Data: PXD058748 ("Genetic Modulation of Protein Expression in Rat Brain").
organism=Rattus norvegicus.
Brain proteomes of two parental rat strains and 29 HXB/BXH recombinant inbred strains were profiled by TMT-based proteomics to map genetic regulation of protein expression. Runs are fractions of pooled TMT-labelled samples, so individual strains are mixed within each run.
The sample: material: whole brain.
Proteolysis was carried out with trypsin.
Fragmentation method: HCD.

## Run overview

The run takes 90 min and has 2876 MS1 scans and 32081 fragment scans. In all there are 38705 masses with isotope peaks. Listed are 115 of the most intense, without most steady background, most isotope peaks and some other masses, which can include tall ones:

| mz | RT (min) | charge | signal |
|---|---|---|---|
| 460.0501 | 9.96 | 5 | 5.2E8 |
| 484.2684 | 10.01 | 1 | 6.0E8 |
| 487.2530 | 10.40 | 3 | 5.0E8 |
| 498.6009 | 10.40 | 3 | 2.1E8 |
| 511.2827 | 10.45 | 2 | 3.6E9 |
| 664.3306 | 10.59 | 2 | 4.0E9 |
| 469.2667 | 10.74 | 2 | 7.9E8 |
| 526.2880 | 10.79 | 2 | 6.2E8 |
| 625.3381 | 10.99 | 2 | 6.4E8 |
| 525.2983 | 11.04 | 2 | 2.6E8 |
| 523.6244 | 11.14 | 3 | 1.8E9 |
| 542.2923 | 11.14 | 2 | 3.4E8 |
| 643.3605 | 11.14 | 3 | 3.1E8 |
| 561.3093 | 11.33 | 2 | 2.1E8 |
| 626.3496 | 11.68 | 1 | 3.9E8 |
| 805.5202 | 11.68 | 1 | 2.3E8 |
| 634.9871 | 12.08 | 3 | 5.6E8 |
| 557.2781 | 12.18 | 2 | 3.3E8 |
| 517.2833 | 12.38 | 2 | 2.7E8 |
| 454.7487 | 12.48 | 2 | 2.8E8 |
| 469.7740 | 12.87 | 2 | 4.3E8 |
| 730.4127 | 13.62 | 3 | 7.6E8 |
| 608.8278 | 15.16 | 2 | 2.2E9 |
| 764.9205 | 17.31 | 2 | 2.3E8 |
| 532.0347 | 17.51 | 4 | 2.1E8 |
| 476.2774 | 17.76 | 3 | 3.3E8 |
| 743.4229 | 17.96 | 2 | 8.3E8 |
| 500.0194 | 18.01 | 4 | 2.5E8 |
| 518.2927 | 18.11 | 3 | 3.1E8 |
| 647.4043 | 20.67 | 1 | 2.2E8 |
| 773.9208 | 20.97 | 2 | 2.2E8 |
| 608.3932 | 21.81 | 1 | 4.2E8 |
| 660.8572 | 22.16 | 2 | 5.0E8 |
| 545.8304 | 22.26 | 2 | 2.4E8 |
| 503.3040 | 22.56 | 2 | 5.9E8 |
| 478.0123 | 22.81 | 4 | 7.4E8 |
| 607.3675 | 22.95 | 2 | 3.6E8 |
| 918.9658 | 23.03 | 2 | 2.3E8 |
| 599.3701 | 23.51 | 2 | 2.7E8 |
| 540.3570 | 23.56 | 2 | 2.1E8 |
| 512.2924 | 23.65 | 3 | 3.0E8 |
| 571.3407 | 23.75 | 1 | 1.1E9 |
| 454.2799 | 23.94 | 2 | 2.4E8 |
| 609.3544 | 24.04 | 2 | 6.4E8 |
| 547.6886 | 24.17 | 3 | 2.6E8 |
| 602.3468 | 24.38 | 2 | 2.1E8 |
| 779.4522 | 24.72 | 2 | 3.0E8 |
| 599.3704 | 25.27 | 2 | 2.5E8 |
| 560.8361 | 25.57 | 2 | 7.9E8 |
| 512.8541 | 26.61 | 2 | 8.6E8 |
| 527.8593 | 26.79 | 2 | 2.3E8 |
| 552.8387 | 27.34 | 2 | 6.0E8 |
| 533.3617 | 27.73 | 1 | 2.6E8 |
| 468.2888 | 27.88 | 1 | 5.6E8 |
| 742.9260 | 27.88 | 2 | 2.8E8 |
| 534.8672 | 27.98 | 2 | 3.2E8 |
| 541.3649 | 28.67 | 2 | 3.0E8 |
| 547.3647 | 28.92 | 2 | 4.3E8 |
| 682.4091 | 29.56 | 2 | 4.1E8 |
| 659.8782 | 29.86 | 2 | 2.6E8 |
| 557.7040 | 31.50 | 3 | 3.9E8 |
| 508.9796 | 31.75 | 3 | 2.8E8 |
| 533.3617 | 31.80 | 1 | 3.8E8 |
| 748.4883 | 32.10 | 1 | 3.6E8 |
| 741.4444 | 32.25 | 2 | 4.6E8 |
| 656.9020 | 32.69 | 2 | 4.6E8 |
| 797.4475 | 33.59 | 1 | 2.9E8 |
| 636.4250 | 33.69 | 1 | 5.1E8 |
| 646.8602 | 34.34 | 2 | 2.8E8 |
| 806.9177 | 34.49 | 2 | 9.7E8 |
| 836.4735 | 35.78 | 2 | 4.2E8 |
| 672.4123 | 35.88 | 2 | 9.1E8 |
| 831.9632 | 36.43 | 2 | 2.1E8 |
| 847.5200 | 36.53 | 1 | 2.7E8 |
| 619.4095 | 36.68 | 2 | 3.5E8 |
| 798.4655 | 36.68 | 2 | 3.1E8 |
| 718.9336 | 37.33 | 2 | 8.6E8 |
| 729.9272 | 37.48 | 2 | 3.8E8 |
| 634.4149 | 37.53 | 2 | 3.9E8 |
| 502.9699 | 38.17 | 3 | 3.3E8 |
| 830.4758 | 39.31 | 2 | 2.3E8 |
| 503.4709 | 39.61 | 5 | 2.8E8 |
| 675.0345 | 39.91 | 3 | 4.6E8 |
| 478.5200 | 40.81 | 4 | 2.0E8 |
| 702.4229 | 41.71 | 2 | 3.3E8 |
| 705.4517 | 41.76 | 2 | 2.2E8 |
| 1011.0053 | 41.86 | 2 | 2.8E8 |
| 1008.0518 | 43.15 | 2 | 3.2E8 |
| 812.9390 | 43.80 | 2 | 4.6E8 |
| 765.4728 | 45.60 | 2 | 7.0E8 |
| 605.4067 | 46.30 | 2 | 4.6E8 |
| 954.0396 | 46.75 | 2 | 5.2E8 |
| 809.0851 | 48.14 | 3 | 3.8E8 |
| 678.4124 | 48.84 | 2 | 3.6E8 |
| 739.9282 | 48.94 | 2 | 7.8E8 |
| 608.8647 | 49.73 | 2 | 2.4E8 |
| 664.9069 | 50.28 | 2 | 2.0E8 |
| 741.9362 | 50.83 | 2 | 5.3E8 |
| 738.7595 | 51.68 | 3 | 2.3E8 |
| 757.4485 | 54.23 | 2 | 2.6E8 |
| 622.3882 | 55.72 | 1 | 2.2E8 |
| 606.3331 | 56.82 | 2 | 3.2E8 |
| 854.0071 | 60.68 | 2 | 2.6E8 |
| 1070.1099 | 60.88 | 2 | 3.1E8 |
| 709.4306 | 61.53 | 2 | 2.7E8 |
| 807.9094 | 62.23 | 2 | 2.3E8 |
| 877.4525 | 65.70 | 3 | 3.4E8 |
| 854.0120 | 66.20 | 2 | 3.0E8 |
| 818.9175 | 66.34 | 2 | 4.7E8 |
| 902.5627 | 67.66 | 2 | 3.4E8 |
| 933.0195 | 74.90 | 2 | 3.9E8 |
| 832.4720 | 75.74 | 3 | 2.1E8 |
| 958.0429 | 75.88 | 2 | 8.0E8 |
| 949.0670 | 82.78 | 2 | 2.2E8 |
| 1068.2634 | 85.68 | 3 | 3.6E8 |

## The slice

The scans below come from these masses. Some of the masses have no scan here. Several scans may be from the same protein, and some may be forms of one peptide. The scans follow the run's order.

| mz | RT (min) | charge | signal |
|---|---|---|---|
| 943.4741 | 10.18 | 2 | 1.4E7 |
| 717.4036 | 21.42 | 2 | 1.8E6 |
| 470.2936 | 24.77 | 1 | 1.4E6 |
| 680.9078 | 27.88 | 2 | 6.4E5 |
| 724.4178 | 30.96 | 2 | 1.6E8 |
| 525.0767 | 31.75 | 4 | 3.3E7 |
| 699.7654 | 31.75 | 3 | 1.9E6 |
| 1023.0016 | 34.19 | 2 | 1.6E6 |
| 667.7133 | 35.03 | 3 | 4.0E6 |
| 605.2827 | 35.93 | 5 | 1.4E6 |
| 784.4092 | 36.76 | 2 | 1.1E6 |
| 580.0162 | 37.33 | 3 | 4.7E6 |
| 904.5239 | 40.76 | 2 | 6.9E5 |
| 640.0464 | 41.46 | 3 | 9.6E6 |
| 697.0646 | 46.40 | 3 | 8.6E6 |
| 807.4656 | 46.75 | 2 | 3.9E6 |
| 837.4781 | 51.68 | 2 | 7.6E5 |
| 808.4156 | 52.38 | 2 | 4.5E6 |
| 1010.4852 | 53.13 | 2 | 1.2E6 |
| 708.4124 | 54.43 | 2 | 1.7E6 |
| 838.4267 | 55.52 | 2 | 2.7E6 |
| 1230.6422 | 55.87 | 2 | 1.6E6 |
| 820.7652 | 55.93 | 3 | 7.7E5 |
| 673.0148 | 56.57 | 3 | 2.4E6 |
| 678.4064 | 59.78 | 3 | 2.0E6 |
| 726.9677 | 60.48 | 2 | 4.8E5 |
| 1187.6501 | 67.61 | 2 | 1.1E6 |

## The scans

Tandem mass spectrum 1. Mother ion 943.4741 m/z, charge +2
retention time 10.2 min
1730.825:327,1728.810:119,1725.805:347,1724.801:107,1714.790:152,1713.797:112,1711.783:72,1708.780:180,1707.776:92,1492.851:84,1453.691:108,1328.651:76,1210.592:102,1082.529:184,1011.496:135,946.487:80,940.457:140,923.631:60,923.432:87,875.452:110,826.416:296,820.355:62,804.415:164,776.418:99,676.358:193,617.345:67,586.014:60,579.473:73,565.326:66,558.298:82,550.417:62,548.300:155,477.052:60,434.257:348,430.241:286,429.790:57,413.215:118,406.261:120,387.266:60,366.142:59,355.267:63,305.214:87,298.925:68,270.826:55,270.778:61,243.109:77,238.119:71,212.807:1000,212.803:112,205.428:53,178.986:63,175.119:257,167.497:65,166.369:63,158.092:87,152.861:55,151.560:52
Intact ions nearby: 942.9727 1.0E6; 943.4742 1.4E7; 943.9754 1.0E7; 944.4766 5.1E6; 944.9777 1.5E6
Ions assigned: [(175.119, "y1"), (430.241, "y4"), (558.298, "y5"), (826.416, "y8"), (940.457, "y9"), (1011.496, "y10"), (1082.529, "y11"), (1210.592, "y12"), (434.257, "b1"), (548.300, "b2"), (676.358, "b3"), (804.415, "b4"), (875.452, "b5"), (946.487, "b6"), (1328.651, "b10"), (158.092, "y1-NH3"), (413.215, "y4-NH3"), (923.432, "y9-NH3"), (406.261, "a1"), (776.418, "a4"), (243.109, "int. NQ"), (305.214, "tag ion")]
Top candidate: [TMTpro]-ENQQAANGPNQPSAR, probability 99%

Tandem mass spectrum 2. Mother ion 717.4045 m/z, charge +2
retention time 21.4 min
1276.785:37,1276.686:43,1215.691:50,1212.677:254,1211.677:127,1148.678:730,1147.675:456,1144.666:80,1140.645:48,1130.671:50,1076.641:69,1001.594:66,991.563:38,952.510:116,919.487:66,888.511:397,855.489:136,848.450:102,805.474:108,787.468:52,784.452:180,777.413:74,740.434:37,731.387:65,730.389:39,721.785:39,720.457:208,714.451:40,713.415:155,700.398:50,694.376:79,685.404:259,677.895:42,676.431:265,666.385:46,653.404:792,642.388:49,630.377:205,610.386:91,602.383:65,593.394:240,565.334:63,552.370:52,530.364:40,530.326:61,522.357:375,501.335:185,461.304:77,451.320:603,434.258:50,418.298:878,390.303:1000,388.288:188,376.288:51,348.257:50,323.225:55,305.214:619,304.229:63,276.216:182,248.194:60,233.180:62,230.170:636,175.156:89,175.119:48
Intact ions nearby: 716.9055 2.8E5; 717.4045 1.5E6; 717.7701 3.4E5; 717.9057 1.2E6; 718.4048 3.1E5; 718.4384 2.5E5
Ions assigned: [(451.320, "y1"), (522.357, "y2"), (593.394, "y3"), (740.434, "y4"), (418.298, "b1"), (565.334, "b2"), (694.376, "b3"), (676.431, "y4-CH4SO"), (805.474, "y5-CH4SO"), (952.510, "y6-CH4SO"), (501.335, "b2-CH4SO"), (630.377, "b3-CH4SO"), (777.413, "b4-CH4SO"), (848.450, "b5-CH4SO"), (919.487, "b6-CH4SO"), (390.303, "a1"), (666.385, "a3"), (685.404, "precursor-CH4SO²⁺"), (305.214, "tag ion")]
Top candidate: [TMTpro]-IM[Oxidation]EM[Oxidation]AAK[TMTpro], probability 99%

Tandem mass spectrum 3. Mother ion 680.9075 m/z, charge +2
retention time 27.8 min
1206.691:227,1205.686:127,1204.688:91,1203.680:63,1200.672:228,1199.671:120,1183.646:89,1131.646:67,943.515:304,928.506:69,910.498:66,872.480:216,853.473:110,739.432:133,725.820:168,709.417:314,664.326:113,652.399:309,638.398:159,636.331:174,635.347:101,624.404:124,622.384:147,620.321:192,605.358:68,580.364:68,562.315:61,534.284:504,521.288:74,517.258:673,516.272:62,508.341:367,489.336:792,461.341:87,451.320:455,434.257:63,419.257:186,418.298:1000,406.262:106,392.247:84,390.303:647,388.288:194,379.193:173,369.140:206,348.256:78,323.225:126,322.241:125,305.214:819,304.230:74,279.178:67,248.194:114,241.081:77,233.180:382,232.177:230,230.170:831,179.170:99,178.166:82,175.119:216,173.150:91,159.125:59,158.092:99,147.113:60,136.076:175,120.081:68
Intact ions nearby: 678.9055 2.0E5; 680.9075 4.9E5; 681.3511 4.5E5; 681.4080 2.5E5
Ions assigned: [(451.320, "y1"), (508.341, "y2"), (622.384, "y3"), (709.417, "y4"), (872.480, "y5"), (943.515, "y6"), (418.298, "b1"), (489.336, "b2"), (652.399, "b3"), (739.432, "b4"), (853.473, "b5"), (910.498, "b6"), (605.358, "y3-NH3"), (390.303, "a1"), (461.341, "a2"), (624.404, "a3"), (136.076, "immonium Y"), (305.214, "tag ion")]
Top candidate: [TMTpro]-LAYSNGK[TMTpro], probability 99%

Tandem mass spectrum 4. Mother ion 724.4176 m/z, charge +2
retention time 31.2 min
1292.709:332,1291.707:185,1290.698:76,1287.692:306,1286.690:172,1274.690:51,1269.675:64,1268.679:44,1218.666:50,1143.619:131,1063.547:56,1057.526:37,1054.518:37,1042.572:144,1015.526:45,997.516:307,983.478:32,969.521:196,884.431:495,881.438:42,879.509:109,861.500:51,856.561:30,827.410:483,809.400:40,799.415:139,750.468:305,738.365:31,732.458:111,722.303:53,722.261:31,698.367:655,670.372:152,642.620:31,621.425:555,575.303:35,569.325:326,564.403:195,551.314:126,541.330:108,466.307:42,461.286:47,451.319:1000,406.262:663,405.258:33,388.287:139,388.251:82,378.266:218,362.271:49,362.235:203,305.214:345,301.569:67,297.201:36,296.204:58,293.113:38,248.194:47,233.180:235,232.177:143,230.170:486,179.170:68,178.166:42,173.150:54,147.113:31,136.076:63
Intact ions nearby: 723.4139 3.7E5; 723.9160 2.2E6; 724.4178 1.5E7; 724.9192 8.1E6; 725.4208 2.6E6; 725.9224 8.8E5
Ions assigned: [(451.319, "y1"), (564.403, "y2"), (621.425, "y3"), (750.468, "y4"), (879.509, "y5"), (1042.572, "y6"), (406.262, "b1"), (569.325, "b2"), (698.367, "b3"), (827.410, "b4"), (884.431, "b5"), (997.516, "b6"), (732.458, "y4-H2O"), (861.500, "y5-H2O"), (551.314, "b2-H2O"), (809.400, "b4-H2O"), (378.266, "a1"), (541.330, "a2"), (670.372, "a3"), (799.415, "a4"), (969.521, "a6"), (293.113, "int. YE"), (136.076, "immonium Y"), (305.214, "tag ion")]
Top candidate: [TMTpro]-TYEEGLK[TMTpro], probability 99%

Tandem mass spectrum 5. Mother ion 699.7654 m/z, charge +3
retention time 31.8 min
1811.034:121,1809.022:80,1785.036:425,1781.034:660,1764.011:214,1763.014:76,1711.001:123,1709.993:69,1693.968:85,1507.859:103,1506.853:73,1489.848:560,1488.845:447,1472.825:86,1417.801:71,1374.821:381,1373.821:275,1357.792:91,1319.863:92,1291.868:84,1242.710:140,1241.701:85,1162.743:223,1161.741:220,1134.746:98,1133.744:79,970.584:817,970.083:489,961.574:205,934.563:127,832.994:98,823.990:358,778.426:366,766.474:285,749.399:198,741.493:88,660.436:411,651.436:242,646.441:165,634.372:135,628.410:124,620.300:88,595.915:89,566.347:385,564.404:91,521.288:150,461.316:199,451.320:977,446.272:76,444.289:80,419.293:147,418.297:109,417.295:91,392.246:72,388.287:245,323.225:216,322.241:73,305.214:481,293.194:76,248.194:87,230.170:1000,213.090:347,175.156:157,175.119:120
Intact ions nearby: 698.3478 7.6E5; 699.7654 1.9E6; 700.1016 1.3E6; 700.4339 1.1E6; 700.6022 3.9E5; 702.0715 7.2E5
Ions assigned: [(451.320, "y1"), (566.347, "y2"), (778.426, "y4"), (461.316, "b1"), (323.225, "b3²⁺"), (595.915, "b5²⁺"), (1319.863, "b6"), (660.436, "b6²⁺"), (766.474, "b8²⁺"), (823.990, "b9²⁺"), (1506.853, "y8-NH3"), (628.410, "b3-NH3"), (741.493, "b4-NH3"), (651.436, "b6-H2O²⁺"), (1291.868, "a6"), (305.214, "tag ion"), (1507.859, "y8-NH3+i")]
Top candidate: [TMTpro]-RLAIK[TMTpro]EPDDK[TMTpro], probability 99%

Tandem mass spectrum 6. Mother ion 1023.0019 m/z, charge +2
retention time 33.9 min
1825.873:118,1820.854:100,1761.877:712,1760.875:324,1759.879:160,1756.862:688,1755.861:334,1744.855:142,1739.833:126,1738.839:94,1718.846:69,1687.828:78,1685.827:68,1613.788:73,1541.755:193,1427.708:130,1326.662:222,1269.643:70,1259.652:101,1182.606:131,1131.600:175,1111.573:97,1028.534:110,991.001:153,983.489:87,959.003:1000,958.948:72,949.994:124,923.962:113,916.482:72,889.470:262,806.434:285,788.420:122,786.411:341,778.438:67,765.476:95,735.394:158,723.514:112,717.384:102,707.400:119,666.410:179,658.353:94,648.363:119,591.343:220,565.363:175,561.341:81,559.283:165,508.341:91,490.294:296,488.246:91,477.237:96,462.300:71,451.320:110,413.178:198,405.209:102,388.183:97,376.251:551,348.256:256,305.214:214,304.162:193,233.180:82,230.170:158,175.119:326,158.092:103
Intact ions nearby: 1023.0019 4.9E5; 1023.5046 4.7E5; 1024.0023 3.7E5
Ions assigned: [(175.119, "y1"), (304.162, "y2"), (405.209, "y3"), (376.251, "b1"), (490.294, "b2"), (591.343, "b3"), (648.363, "b4"), (735.394, "b5"), (806.434, "b6"), (158.092, "y1-NH3"), (388.183, "y3-NH3"), (488.246, "y4-CH4SO"), (559.283, "y5-CH4SO"), (658.353, "y6-CH4SO"), (786.411, "y7-CH4SO"), (1028.534, "y9-CH4SO"), (717.384, "b5-H2O"), (788.420, "b6-H2O"), (889.470, "b7-CH4SO"), (1131.600, "b9-CH4SO"), (1259.652, "b10-CH4SO"), (348.256, "a1"), (462.300, "a2"), (707.400, "a5"), (778.438, "a6"), (991.001, "precursor-CH4SO²⁺"), (305.214, "tag ion")]
Top candidate: [TMTpro]-ANTGSAM[Oxidation]LEQVAM[Oxidation]TER, probability 99%

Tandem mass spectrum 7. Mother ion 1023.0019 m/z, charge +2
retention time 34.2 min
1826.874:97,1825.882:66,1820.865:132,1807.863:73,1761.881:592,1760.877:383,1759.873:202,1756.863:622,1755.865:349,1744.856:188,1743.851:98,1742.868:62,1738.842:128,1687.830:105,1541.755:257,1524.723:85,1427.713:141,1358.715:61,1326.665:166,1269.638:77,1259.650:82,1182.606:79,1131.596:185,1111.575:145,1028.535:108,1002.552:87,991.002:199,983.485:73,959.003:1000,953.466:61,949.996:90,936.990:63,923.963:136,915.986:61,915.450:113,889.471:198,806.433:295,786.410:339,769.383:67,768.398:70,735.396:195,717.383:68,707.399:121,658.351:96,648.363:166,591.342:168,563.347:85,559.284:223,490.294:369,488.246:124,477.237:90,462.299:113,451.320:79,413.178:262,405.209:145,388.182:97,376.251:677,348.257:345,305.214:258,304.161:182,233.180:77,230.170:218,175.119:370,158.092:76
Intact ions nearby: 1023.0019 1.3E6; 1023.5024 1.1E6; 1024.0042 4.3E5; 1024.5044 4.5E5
Same precursor as scan 6 and at about the same time. Recurring here: scan 6's b2, b3, b4, b5, b6, y1, y2 and y3.
Ions assigned: [(175.119, "y1"), (304.161, "y2"), (405.209, "y3"), (376.251, "b1"), (490.294, "b2"), (591.342, "b3"), (648.363, "b4"), (735.396, "b5"), (806.433, "b6"), (953.466, "b7"), (158.092, "y1-NH3"), (388.182, "y3-NH3"), (488.246, "y4-CH4SO"), (559.284, "y5-CH4SO"), (658.351, "y6-CH4SO"), (786.410, "y7-CH4SO"), (915.450, "y8-CH4SO"), (1028.535, "y9-CH4SO"), (717.383, "b5-H2O"), (889.471, "b7-CH4SO"), (1002.552, "b8-CH4SO"), (1131.596, "b9-CH4SO"), (1259.650, "b10-CH4SO"), (1358.715, "b11-CH4SO"), (348.257, "a1"), (462.299, "a2"), (563.347, "a3"), (707.399, "a5"), (991.002, "precursor-CH4SO²⁺"), (305.214, "tag ion")]
Top candidate: [TMTpro]-ANTGSAM[Oxidation]LEQVAM[Oxidation]TER, probability 99%

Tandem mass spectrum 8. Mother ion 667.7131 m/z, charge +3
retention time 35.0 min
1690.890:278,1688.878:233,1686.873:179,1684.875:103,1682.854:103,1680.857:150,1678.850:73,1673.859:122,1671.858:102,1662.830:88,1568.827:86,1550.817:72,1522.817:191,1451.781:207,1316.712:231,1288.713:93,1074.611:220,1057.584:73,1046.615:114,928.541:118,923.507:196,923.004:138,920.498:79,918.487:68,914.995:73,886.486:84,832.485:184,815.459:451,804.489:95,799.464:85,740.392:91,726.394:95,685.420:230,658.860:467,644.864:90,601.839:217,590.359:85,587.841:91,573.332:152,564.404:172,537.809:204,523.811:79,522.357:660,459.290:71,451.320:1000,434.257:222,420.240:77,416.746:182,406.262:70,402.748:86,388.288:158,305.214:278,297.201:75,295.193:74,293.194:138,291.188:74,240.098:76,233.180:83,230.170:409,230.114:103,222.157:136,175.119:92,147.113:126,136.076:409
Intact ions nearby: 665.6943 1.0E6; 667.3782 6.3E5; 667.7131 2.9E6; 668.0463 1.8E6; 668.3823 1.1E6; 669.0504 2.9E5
Ions assigned: [(451.320, "y1"), (522.357, "y2"), (685.420, "y3"), (799.464, "y4"), (434.257, "b1"), (590.359, "b2"), (832.485, "b4"), (416.746, "b4²⁺"), (1074.611, "b6"), (537.809, "b6²⁺"), (601.839, "b7²⁺"), (1316.712, "b8"), (658.860, "b8²⁺"), (740.392, "b9²⁺"), (1550.817, "b10"), (573.332, "b2-NH3"), (815.459, "b4-NH3"), (928.541, "b5-NH3"), (1057.584, "b6-NH3"), (406.262, "a1"), (804.489, "a4"), (1046.615, "a6"), (1288.713, "a8"), (1522.817, "a10"), (136.076, "immonium Y"), (305.214, "tag ion")]
Top candidate: [TMTpro]-ERIEIEQNYAK[TMTpro], probability 99%

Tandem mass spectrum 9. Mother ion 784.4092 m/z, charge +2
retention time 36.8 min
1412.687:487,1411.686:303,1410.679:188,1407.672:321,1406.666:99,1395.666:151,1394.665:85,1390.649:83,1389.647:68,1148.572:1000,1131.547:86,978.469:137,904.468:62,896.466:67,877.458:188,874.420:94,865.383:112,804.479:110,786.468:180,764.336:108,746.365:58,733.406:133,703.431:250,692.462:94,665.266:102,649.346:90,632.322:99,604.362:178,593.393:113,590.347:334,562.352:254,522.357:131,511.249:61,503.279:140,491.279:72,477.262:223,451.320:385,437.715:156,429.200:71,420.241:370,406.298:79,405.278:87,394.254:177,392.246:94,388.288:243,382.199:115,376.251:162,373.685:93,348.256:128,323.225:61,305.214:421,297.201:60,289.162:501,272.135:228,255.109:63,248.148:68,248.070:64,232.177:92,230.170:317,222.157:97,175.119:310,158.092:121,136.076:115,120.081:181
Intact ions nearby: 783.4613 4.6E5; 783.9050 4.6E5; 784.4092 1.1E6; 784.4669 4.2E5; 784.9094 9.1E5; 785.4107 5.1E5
Ions assigned: [(175.119, "y1"), (289.162, "y2"), (665.266, "y5"), (764.336, "y6"), (865.383, "y7"), (978.469, "y8"), (1148.572, "y10"), (420.241, "b1"), (477.262, "b2"), (590.347, "b3"), (703.431, "b4"), (804.479, "b5"), (158.092, "y1-NH3"), (272.135, "y2-NH3"), (1131.547, "y10-NH3"), (786.468, "b5-H2O"), (392.246, "a1"), (562.352, "a3"), (248.070, "int. SC[Carbamidomethyl]"), (305.214, "tag ion")]
Top candidate: [TMTpro]-DGILTVSC[Carbamidomethyl]ENR, probability 99%

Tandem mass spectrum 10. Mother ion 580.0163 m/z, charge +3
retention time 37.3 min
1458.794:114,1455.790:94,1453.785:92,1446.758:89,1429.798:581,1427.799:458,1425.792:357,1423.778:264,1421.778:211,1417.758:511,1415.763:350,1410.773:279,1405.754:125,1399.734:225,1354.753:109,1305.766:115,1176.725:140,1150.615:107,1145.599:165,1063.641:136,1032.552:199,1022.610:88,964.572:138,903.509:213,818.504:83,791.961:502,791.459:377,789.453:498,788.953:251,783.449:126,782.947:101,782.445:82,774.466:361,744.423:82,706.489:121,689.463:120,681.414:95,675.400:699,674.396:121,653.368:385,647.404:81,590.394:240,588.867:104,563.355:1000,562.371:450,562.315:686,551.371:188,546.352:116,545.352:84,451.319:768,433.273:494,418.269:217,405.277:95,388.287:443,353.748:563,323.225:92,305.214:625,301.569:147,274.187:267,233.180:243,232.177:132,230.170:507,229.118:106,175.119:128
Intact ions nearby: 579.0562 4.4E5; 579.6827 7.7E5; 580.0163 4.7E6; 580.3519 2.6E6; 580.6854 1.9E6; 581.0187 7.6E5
Ions assigned: [(451.319, "y1"), (706.489, "y3"), (353.748, "y3²⁺"), (418.269, "y4²⁺"), (964.572, "y5"), (1063.641, "y6"), (1176.725, "y7"), (588.867, "y7²⁺"), (1305.766, "y8"), (433.273, "b1"), (562.315, "b2"), (675.400, "b3"), (774.466, "b4"), (903.509, "b5"), (1032.552, "b6"), (590.394, "y2-NH3"), (689.463, "y3-NH3"), (818.504, "y4-NH3"), (405.277, "a1"), (647.404, "a3"), (305.214, "tag ion")]
Top candidate: [TMTpro]-QELVEEVRK[TMTpro], probability 99%

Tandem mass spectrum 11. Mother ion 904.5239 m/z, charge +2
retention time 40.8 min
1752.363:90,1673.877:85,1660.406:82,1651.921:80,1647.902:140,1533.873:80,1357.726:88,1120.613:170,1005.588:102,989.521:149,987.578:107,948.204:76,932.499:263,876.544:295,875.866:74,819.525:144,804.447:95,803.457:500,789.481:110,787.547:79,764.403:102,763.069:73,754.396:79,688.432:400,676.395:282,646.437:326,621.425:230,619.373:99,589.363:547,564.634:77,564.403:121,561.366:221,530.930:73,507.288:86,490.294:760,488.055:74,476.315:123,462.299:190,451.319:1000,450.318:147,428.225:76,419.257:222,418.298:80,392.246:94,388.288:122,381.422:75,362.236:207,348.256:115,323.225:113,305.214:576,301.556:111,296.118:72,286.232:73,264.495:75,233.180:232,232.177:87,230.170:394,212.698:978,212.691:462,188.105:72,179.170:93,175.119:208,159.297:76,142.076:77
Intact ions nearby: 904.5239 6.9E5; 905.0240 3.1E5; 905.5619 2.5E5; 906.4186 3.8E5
Ions assigned: [(451.319, "y1"), (564.403, "y2"), (621.425, "y3"), (819.525, "y5"), (876.544, "y6"), (1005.588, "y7"), (1120.613, "y8"), (362.236, "b1"), (419.257, "b2"), (490.294, "b3"), (589.363, "b4"), (688.432, "b5"), (803.457, "b6"), (932.499, "b7"), (989.521, "b8"), (1357.726, "b12"), (987.578, "y7-H2O"), (462.299, "a3"), (561.366, "a4"), (305.214, "tag ion")]
Top candidate: [TMTpro]-GGAVVDEGPTGIK[TMTpro], probability 99%

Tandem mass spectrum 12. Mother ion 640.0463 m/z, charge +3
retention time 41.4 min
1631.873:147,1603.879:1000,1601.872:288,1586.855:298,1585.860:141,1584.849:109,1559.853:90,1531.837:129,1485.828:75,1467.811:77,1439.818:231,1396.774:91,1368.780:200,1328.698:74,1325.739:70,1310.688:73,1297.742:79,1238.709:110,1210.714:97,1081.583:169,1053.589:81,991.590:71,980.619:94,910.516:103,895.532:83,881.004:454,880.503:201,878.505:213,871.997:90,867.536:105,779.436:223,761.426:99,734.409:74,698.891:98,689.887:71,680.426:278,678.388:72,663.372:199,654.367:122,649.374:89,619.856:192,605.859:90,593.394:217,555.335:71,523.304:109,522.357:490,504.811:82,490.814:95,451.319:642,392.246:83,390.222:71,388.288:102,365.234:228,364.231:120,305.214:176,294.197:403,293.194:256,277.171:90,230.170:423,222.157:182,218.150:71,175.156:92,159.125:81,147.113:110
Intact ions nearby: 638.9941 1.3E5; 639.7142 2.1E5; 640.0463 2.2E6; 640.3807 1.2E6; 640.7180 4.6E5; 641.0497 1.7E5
Ions assigned: [(451.319, "y1"), (522.357, "y2"), (593.394, "y3"), (680.426, "y4"), (910.516, "y6"), (392.246, "b1"), (895.532, "b5"), (504.811, "b6²⁺"), (555.335, "b7²⁺"), (1238.709, "b8"), (619.856, "b8²⁺"), (1325.739, "b9"), (663.372, "b9²⁺"), (1396.774, "b10"), (698.891, "b10²⁺"), (1467.811, "b11"), (734.409, "b11²⁺"), (678.388, "b3-NH3"), (779.436, "b4-NH3"), (390.222, "b4-NH3²⁺"), (878.505, "b5-NH3"), (991.590, "b6-NH3"), (654.367, "b9-H2O²⁺"), (689.887, "b10-H2O²⁺"), (867.536, "a5"), (1210.714, "a8"), (1297.742, "a9"), (1368.780, "a10"), (1439.818, "a11"), (305.214, "tag ion")]
Top candidate: [TMTpro]-SRFTVLTESAAK[TMTpro], probability 99%

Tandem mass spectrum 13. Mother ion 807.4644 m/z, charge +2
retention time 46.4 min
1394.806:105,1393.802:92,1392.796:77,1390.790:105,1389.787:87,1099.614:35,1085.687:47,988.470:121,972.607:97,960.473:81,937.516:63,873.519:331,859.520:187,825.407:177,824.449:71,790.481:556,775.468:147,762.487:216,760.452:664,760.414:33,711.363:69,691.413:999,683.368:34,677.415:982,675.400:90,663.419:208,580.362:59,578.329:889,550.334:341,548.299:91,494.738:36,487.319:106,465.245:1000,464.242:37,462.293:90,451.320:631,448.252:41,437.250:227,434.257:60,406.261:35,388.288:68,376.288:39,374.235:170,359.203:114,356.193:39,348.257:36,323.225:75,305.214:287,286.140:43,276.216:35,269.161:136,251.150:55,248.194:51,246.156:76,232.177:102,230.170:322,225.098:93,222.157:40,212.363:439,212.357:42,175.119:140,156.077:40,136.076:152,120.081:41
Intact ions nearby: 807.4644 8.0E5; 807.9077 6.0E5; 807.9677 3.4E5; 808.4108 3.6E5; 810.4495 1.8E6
Ions assigned: [(451.320, "y1"), (580.362, "y2"), (677.415, "y3"), (824.449, "y4"), (465.245, "b1"), (578.329, "b2"), (691.413, "b3"), (790.481, "b4"), (937.516, "b5"), (760.452, "y4-CH4SO"), (859.520, "y5-CH4SO"), (972.607, "y6-CH4SO"), (1085.687, "y7-CH4SO"), (873.519, "b5-CH4SO"), (1099.614, "b7-CH4SO"), (437.250, "a1"), (550.334, "a2"), (663.419, "a3"), (762.487, "a4"), (775.468, "precursor-CH4SO²⁺"), (305.214, "tag ion")]
Top candidate: [TMTpro]-C[Carbamidomethyl]IIVM[Oxidation]PEK[TMTpro], probability 99%

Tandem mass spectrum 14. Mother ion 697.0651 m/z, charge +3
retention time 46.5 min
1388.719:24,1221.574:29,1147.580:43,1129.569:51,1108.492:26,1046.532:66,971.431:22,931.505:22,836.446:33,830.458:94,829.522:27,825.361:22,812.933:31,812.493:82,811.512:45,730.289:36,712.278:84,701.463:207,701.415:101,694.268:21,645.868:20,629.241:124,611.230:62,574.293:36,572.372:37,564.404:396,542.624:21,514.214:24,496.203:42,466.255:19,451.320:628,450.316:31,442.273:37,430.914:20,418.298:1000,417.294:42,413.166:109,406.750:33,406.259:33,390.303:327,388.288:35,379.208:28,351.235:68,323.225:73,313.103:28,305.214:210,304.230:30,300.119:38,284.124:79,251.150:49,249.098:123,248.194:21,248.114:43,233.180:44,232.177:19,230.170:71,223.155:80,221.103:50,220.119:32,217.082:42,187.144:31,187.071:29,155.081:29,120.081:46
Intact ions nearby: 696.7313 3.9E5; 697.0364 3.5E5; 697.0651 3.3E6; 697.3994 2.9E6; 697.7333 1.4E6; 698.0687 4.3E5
Ions assigned: [(451.320, "y1"), (564.404, "y2"), (701.463, "y3"), (351.235, "y3²⁺"), (829.522, "y4"), (836.446, "y12²⁺"), (418.298, "b1"), (572.372, "b3"), (701.415, "b4"), (830.458, "b5"), (931.505, "b6"), (1046.532, "b7"), (1147.580, "b8"), (1388.719, "b10"), (811.512, "y4-H2O"), (812.493, "y4-NH3"), (406.750, "y4-NH3²⁺"), (1129.569, "b8-H2O"), (390.303, "a1"), (155.081, "int. PG"), (187.071, "int. GE"), (217.082, "int. TD"), (223.155, "int. HI-CO"), (251.150, "int. HI"), (284.124, "int. PGE"), (379.208, "int. IQH"), (413.166, "int. PGEE"), (514.214, "int. PGEET"), (629.241, "int. PGEETD"), (305.214, "tag ion")]
Top candidate: [TMTpro]-IPGEETDTIQHIK[TMTpro], probability 99%

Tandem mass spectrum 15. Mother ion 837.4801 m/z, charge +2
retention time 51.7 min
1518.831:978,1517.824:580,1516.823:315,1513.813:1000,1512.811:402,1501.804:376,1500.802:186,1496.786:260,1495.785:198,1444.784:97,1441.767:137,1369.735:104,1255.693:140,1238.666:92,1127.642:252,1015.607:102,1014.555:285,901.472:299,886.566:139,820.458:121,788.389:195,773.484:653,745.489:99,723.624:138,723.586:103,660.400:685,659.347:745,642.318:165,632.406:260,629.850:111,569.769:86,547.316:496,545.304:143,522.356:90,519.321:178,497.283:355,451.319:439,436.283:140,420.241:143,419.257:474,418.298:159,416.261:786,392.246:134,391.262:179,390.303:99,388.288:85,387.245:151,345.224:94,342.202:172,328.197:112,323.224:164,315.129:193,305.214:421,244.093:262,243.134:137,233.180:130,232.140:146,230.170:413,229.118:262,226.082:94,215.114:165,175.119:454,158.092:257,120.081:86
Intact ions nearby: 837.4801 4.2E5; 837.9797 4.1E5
Ions assigned: [(175.119, "y1"), (232.140, "y2"), (345.224, "y3"), (416.261, "y4"), (545.304, "y5"), (659.347, "y6"), (788.389, "y7"), (901.472, "y8"), (1014.555, "y9"), (1127.642, "y10"), (1255.693, "y11"), (419.257, "b1"), (547.316, "b2"), (660.400, "b3"), (773.484, "b4"), (886.566, "b5"), (1015.607, "b6"), (158.092, "y1-NH3"), (215.114, "y2-NH3"), (328.197, "y3-NH3"), (642.318, "y6-NH3"), (1238.666, "y11-NH3"), (391.262, "a1"), (519.321, "a2"), (632.406, "a3"), (745.489, "a4"), (226.082, "int. EN-H2O"), (243.134, "int. LE"), (244.093, "int. EN"), (315.129, "int. NEA"), (305.214, "tag ion")]
Top candidate: [TMTpro]-NQLILENEALGR, probability 99%

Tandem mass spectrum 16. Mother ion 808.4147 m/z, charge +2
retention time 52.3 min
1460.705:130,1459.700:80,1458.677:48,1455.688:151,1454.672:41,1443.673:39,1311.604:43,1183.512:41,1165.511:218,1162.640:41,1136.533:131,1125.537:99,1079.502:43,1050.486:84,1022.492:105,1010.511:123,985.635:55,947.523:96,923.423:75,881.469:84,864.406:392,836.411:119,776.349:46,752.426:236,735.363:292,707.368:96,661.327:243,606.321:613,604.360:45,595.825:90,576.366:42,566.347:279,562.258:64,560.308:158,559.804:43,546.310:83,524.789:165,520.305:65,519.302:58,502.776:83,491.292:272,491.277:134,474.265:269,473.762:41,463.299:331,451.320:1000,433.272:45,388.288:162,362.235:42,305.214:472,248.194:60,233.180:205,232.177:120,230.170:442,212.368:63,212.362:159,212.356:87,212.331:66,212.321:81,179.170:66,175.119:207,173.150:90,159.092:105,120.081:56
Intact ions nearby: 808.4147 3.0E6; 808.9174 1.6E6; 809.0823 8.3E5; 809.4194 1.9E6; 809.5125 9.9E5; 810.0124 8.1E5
Ions assigned: [(451.320, "y1"), (566.347, "y2"), (752.426, "y3"), (881.469, "y4"), (1010.511, "y5"), (1125.537, "y6"), (491.292, "b1"), (606.321, "b2"), (735.363, "b3"), (864.406, "b4"), (1050.486, "b5"), (1165.511, "b6"), (463.299, "a1"), (707.368, "a3"), (836.411, "a4"), (159.092, "immonium W"), (305.214, "tag ion")]
Top candidate: [TMTpro]-WDEEWDK[TMTpro], probability 99%
Likely co-fragmented peptide: [TMTpro]-RGTGGVDTAAVGGVFDVSNADR (3+), giving y1 175.119, y5 562.258, y6 661.327, y7 776.349, y8 923.423, b7 947.523, y9 1022.492, y11 1136.533

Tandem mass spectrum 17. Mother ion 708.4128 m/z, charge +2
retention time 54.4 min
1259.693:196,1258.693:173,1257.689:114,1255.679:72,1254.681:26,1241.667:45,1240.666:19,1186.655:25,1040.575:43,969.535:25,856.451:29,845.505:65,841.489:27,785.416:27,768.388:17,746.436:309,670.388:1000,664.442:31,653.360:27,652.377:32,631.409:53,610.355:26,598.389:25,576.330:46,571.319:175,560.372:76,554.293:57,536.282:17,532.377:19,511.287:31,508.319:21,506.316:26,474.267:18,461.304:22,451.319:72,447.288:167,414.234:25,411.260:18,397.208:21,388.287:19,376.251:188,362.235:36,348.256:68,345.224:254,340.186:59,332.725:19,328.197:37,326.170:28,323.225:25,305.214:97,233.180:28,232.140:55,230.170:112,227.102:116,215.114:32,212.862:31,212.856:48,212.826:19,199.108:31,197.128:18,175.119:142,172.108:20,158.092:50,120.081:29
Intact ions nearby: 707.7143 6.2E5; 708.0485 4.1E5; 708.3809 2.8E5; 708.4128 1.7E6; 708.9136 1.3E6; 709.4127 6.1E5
Ions assigned: [(175.119, "y1"), (232.140, "y2"), (345.224, "y3"), (474.267, "y4"), (571.319, "y5"), (670.388, "y6"), (785.416, "y7"), (856.451, "y8"), (969.535, "y9"), (1040.575, "y10"), (376.251, "b1"), (447.288, "b2"), (560.372, "b3"), (631.409, "b4"), (746.436, "b5"), (845.505, "b6"), (158.092, "y1-NH3"), (215.114, "y2-NH3"), (328.197, "y3-NH3"), (554.293, "y5-NH3"), (652.377, "y6-H2O"), (653.360, "y6-NH3"), (768.388, "y7-NH3"), (348.256, "a1"), (532.377, "a3"), (197.128, "int. VP"), (199.108, "int. PE-CO"), (227.102, "int. PE"), (326.170, "int. VPE"), (340.186, "int. PEL"), (397.208, "int. PELG"), (305.214, "tag ion")]
Top candidate: [TMTpro]-AALADVPELGR, probability 99%

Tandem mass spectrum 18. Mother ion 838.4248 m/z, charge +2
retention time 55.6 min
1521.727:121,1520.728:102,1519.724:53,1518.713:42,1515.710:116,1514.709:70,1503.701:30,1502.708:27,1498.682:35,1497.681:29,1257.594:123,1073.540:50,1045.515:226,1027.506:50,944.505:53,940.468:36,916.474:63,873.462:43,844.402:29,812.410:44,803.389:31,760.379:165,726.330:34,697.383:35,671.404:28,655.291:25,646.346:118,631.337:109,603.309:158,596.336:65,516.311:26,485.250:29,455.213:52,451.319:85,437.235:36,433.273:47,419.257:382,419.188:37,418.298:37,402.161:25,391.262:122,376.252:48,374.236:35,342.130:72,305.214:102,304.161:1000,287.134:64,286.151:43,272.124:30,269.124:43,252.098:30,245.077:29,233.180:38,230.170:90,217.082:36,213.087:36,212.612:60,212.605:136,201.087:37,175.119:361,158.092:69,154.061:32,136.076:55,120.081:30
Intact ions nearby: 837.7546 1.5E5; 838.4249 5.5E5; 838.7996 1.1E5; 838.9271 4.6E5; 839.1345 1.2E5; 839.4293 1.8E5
Ions assigned: [(175.119, "y1"), (304.161, "y2"), (419.188, "y3"), (603.309, "y5"), (803.389, "y7"), (916.474, "y8"), (1045.515, "y9"), (1257.594, "y11"), (419.257, "b1"), (516.311, "b2"), (631.337, "b3"), (760.379, "b4"), (873.462, "b5"), (944.505, "b6"), (1073.540, "b7"), (158.092, "y1-NH3"), (286.151, "y2-H2O"), (287.134, "y2-NH3"), (402.161, "y3-NH3"), (1027.506, "y9-H2O"), (391.262, "a1"), (201.087, "int. AE"), (213.087, "int. PD"), (217.082, "int. DE-CO"), (245.077, "int. DE"), (272.124, "int. AEA"), (342.130, "int. PDE"), (455.213, "int. PDEL"), (655.291, "int. PDELAE"), (305.214, "tag ion")]
Top candidate: [TMTpro]-NPDELAEALDER, probability 99%

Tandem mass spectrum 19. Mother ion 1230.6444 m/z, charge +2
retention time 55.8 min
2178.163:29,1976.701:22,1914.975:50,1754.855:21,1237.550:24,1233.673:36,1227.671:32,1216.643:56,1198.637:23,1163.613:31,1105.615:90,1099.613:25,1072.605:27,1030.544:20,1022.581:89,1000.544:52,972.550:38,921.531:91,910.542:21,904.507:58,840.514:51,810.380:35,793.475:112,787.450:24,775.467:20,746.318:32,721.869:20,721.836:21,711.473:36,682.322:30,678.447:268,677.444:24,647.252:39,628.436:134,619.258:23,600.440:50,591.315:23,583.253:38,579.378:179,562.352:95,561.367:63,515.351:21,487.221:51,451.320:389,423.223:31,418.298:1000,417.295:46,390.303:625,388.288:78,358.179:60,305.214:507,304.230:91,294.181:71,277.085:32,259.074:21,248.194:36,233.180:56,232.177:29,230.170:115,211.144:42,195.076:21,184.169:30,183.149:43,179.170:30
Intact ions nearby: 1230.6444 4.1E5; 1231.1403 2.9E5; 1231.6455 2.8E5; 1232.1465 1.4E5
Ions assigned: [(451.320, "y1"), (579.378, "y2"), (678.447, "y3"), (793.475, "y4"), (921.531, "y5"), (1022.581, "y6"), (418.298, "b1"), (515.351, "b2"), (628.436, "b3"), (775.467, "b4"), (904.507, "b5"), (1163.613, "b7"), (561.367, "y2-H2O"), (562.352, "y2-NH3"), (1105.615, "y7-CH4SO"), (1233.673, "y8-CH4SO"), (711.473, "b4-CH4SO"), (840.514, "b5-CH4SO"), (1000.544, "b6-CH4SO"), (1099.613, "b7-CH4SO"), (1227.671, "b8-CH4SO"), (390.303, "a1"), (600.440, "a3"), (1198.637, "precursor-CH4SO²⁺"), (183.149, "int. PL-CO"), (211.144, "int. PL"), (259.074, "int. M[Oxidation]E-H2O"), (277.085, "int. M[Oxidation]E"), (358.179, "int. PLM[Oxidation]"), (487.221, "int. PLM[Oxidation]E"), (647.252, "int. PLM[Oxidation]EC[Carbamidomethyl]"), (746.318, "int. PLM[Oxidation]EC[Carbamidomethyl]V"), (305.214, "tag ion")]
Top candidate: [TMTpro]-LPLM[Oxidation]EC[Carbamidomethyl]VQM[Oxidation]TQDVQK[TMTpro], probability 99%

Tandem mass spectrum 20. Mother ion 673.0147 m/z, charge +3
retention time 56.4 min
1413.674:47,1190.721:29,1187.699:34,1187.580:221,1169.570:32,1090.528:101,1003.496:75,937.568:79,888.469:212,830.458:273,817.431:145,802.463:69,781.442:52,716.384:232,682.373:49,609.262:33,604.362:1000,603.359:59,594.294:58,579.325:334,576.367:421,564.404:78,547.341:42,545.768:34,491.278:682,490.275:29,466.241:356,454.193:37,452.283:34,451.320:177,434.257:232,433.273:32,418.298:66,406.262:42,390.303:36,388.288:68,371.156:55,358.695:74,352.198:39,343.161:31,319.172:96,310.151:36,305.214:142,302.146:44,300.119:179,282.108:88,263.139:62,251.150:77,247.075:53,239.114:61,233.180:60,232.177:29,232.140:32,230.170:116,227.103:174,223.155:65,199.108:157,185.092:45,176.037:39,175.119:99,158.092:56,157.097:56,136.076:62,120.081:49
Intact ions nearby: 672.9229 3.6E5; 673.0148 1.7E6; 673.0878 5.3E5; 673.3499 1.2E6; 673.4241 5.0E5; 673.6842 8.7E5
Ions assigned: [(175.119, "y1"), (232.140, "y2"), (319.172, "y3"), (466.241, "y4"), (579.325, "y5"), (716.384, "y6"), (358.695, "y6²⁺"), (817.431, "y7"), (888.469, "y8"), (1003.496, "y9"), (1090.528, "y10"), (545.768, "y10²⁺"), (1187.580, "y11"), (594.294, "y11²⁺"), (1413.674, "y13"), (434.257, "b1"), (491.278, "b2"), (604.362, "b3"), (830.458, "b5"), (158.092, "y1-NH3"), (302.146, "y3-NH3"), (1169.570, "y11-H2O"), (406.262, "a1"), (576.367, "a3"), (802.463, "a5"), (157.097, "int. PS-CO"), (185.092, "int. PS"), (199.108, "int. PE-CO"), (223.155, "int. HL-CO"), (227.103, "int. PE"), (239.114, "int. TH"), (251.150, "int. HL"), (282.108, "int. PSD-H2O"), (300.119, "int. PSD"), (310.151, "int. ATH"), (352.198, "int. THL"), (371.156, "int. PSDA"), (609.262, "int. PSDATH"), (120.081, "immonium F"), (305.214, "tag ion")]
Top candidate: [TMTpro]-EGLPEPSDATHLFSGR, probability 99%

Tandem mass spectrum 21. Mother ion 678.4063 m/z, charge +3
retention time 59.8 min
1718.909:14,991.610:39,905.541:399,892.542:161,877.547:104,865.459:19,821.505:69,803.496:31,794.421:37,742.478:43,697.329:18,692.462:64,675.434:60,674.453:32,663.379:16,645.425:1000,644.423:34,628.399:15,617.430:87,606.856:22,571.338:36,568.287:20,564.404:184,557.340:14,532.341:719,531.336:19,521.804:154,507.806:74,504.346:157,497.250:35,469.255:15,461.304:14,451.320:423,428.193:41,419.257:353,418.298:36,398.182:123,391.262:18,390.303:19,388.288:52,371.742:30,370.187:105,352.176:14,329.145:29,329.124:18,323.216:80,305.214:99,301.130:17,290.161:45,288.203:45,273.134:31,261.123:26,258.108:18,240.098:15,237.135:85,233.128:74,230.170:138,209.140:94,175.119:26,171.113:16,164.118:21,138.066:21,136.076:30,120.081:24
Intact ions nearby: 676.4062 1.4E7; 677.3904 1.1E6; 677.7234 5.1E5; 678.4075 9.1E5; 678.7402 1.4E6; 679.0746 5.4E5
Ions assigned: [(451.320, "y1"), (564.404, "y2"), (692.462, "y3"), (821.505, "y4"), (892.542, "y5"), (991.610, "y6"), (419.257, "b1"), (532.341, "b2"), (645.425, "b3"), (742.478, "b4"), (905.541, "b5"), (521.804, "b6²⁺"), (571.338, "b7²⁺"), (606.856, "b8²⁺"), (674.453, "y3-H2O"), (675.434, "y3-NH3"), (803.496, "y4-H2O"), (628.399, "b3-NH3"), (391.262, "a1"), (504.346, "a2"), (617.430, "a3"), (877.547, "a5"), (171.113, "int. VA"), (209.140, "int. HV-CO"), (233.128, "int. PY-CO"), (237.135, "int. HV"), (240.098, "int. EQ-H2O"), (258.108, "int. EQ"), (261.123, "int. PY"), (273.134, "int. YH-CO"), (301.130, "int. YH"), (329.145, "int. AEQ"), (398.182, "int. PYH"), (497.250, "int. PYHV"), (568.287, "int. PYHVA"), (697.329, "int. PYHVAE"), (136.076, "immonium Y"), (305.214, "tag ion")]
Top candidate: [TMTpro]-NIIPYHVAEQLK[TMTpro], probability 99%

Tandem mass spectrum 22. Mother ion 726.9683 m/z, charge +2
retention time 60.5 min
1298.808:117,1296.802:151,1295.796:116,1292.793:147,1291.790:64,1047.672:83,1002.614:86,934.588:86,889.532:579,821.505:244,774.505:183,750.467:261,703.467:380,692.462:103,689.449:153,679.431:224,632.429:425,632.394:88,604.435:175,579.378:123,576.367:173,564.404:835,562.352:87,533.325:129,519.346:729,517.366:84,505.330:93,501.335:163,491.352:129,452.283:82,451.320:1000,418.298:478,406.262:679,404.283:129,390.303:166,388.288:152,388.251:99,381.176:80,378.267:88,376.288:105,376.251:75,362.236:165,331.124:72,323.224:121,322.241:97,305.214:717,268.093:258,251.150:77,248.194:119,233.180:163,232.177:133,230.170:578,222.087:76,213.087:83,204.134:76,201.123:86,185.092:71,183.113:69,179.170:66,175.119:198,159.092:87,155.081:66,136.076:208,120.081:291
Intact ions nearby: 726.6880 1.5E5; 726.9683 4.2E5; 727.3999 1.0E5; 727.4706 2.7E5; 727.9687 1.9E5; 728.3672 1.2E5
Ions assigned: [(451.320, "y1"), (564.404, "y2"), (679.431, "y3"), (750.467, "y4"), (821.505, "y5"), (934.588, "y6"), (1047.672, "y7"), (406.262, "b1"), (519.346, "b2"), (632.429, "b3"), (703.467, "b4"), (774.505, "b5"), (889.532, "b6"), (1002.614, "b7"), (501.335, "b2-H2O"), (378.267, "a1"), (491.352, "a2"), (604.435, "a3"), (305.214, "tag ion")]
Top candidate: [TMTpro]-TLLAADLK[TMTpro], probability 99%

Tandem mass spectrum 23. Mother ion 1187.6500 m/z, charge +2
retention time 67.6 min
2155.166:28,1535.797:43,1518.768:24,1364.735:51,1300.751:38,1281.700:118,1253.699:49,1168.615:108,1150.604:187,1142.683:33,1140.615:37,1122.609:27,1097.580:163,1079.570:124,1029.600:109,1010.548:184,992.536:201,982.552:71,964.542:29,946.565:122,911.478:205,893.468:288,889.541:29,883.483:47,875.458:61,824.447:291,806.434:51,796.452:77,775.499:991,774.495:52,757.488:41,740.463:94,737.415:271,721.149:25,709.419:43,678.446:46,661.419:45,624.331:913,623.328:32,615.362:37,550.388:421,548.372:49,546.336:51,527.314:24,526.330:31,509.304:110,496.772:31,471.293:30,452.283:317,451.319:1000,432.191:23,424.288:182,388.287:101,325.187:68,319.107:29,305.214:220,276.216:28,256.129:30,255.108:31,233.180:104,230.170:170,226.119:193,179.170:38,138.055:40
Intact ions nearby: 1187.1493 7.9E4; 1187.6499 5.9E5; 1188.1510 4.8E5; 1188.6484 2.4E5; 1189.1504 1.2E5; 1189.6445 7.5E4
Ions assigned: [(451.319, "y1"), (550.388, "y2"), (678.446, "y3"), (775.499, "y4"), (889.541, "y5"), (946.565, "y6"), (452.283, "b1"), (509.304, "b2"), (624.331, "b3"), (737.415, "b4"), (824.447, "b5"), (911.478, "b6"), (1010.548, "b7"), (1097.580, "b8"), (1168.615, "b9"), (1281.700, "b10"), (661.419, "y3-NH3"), (757.488, "y4-H2O"), (1029.600, "y7-CH4SO"), (1142.683, "y8-CH4SO"), (1300.751, "y10-CH4SO"), (806.434, "b5-H2O"), (893.468, "b6-H2O"), (992.536, "b7-H2O"), (1079.570, "b8-H2O"), (1150.604, "b9-H2O"), (1364.735, "b11-CH4SO"), (1535.797, "b13-CH4SO"), (424.288, "a1"), (709.419, "a4"), (796.452, "a5"), (883.483, "a6"), (982.552, "a7"), (1140.615, "a9"), (1253.699, "a10"), (226.119, "int. PQ"), (319.107, "int. M[Oxidation]GN"), (325.187, "int. PQV"), (432.191, "int. IM[Oxidation]GN"), (305.214, "tag ion")]
Top candidate: [TMTpro]-FGDLSSVSAIM[Oxidation]GNPQVK[TMTpro], probability 99%

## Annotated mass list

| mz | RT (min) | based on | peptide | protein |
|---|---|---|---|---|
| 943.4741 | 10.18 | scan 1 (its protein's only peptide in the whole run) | [TMTpro]-ENQQAANGPNQPSAR | Ybx3 (rests on one peptide) |
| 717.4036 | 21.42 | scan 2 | [TMTpro]-IM[Oxidation]EM[Oxidation]AAK[TMTpro] | Aldh9a1 |
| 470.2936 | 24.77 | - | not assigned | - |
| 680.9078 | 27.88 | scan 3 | [TMTpro]-LAYSNGK[TMTpro] | Xpo1 |
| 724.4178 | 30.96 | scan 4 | [TMTpro]-TYEEGLK[TMTpro] | Stip1 |
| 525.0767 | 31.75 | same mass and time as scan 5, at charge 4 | [TMTpro]-RLAIK[TMTpro]EPDDK[TMTpro] | Pfkp |
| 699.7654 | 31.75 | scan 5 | [TMTpro]-RLAIK[TMTpro]EPDDK[TMTpro] | Pfkp |
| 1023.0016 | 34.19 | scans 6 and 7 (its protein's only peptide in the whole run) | [TMTpro]-ANTGSAM[Oxidation]LEQVAM[Oxidation]TER | Syn3 (rests on one peptide) |
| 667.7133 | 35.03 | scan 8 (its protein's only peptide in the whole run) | [TMTpro]-ERIEIEQNYAK[TMTpro] | Fnbp1l (rests on one peptide) |
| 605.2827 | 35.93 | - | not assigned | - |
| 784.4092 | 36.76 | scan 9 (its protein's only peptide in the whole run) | [TMTpro]-DGILTVSC[Carbamidomethyl]ENR | Slitrk5 (rests on one peptide) |
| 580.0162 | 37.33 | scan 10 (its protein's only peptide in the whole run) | [TMTpro]-QELVEEVRK[TMTpro] | Vasp (rests on one peptide) |
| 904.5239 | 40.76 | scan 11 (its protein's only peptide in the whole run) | [TMTpro]-GGAVVDEGPTGIK[TMTpro] | Slc16a3 (rests on one peptide) |
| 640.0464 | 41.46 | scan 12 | [TMTpro]-SRFTVLTESAAK[TMTpro] | Nefl |
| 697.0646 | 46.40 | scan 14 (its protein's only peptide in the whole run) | [TMTpro]-IPGEETDTIQHIK[TMTpro] | Cpt1a (rests on one peptide) |
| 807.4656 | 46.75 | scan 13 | [TMTpro]-C[Carbamidomethyl]IIVM[Oxidation]PEK[TMTpro] | Cbs |
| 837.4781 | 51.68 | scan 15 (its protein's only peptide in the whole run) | [TMTpro]-NQLILENEALGR | Blzf1 (rests on one peptide) |
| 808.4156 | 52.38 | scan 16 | [TMTpro]-WDEEWDK[TMTpro] | Clint1 |
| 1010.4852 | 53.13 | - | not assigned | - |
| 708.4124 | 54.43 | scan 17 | [TMTpro]-AALADVPELGR | Gbe1 |
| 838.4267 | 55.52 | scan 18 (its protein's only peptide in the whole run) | [TMTpro]-NPDELAEALDER | Gipc1 (rests on one peptide) |
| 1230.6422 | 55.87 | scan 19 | [TMTpro]-LPLM[Oxidation]EC[Carbamidomethyl]VQM[Oxidation]TQDVQK[TMTpro] | Pfkp |
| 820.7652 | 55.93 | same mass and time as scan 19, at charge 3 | [TMTpro]-LPLM[Oxidation]EC[Carbamidomethyl]VQM[Oxidation]TQDVQK[TMTpro] | Pfkp |
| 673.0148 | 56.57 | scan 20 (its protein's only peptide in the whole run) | [TMTpro]-EGLPEPSDATHLFSGR | Adam11 (rests on one peptide) |
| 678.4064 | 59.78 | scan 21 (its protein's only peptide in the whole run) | [TMTpro]-NIIPYHVAEQLK[TMTpro] | Adcy9 (rests on one peptide) |
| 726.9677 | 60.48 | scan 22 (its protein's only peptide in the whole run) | [TMTpro]-TLLAADLK[TMTpro] | Slc26a11 (rests on one peptide) |
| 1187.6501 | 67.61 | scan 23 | [TMTpro]-FGDLSSVSAIM[Oxidation]GNPQVK[TMTpro] | a variant or close relative of Hbb |

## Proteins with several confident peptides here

- Scans 5 and 19: 2 peptides of ATP-dependent 6-phosphofructokinase, platelet type (Pfkp, P47860). These scans cover residues 355-369 and 396-405 of its 788 residues.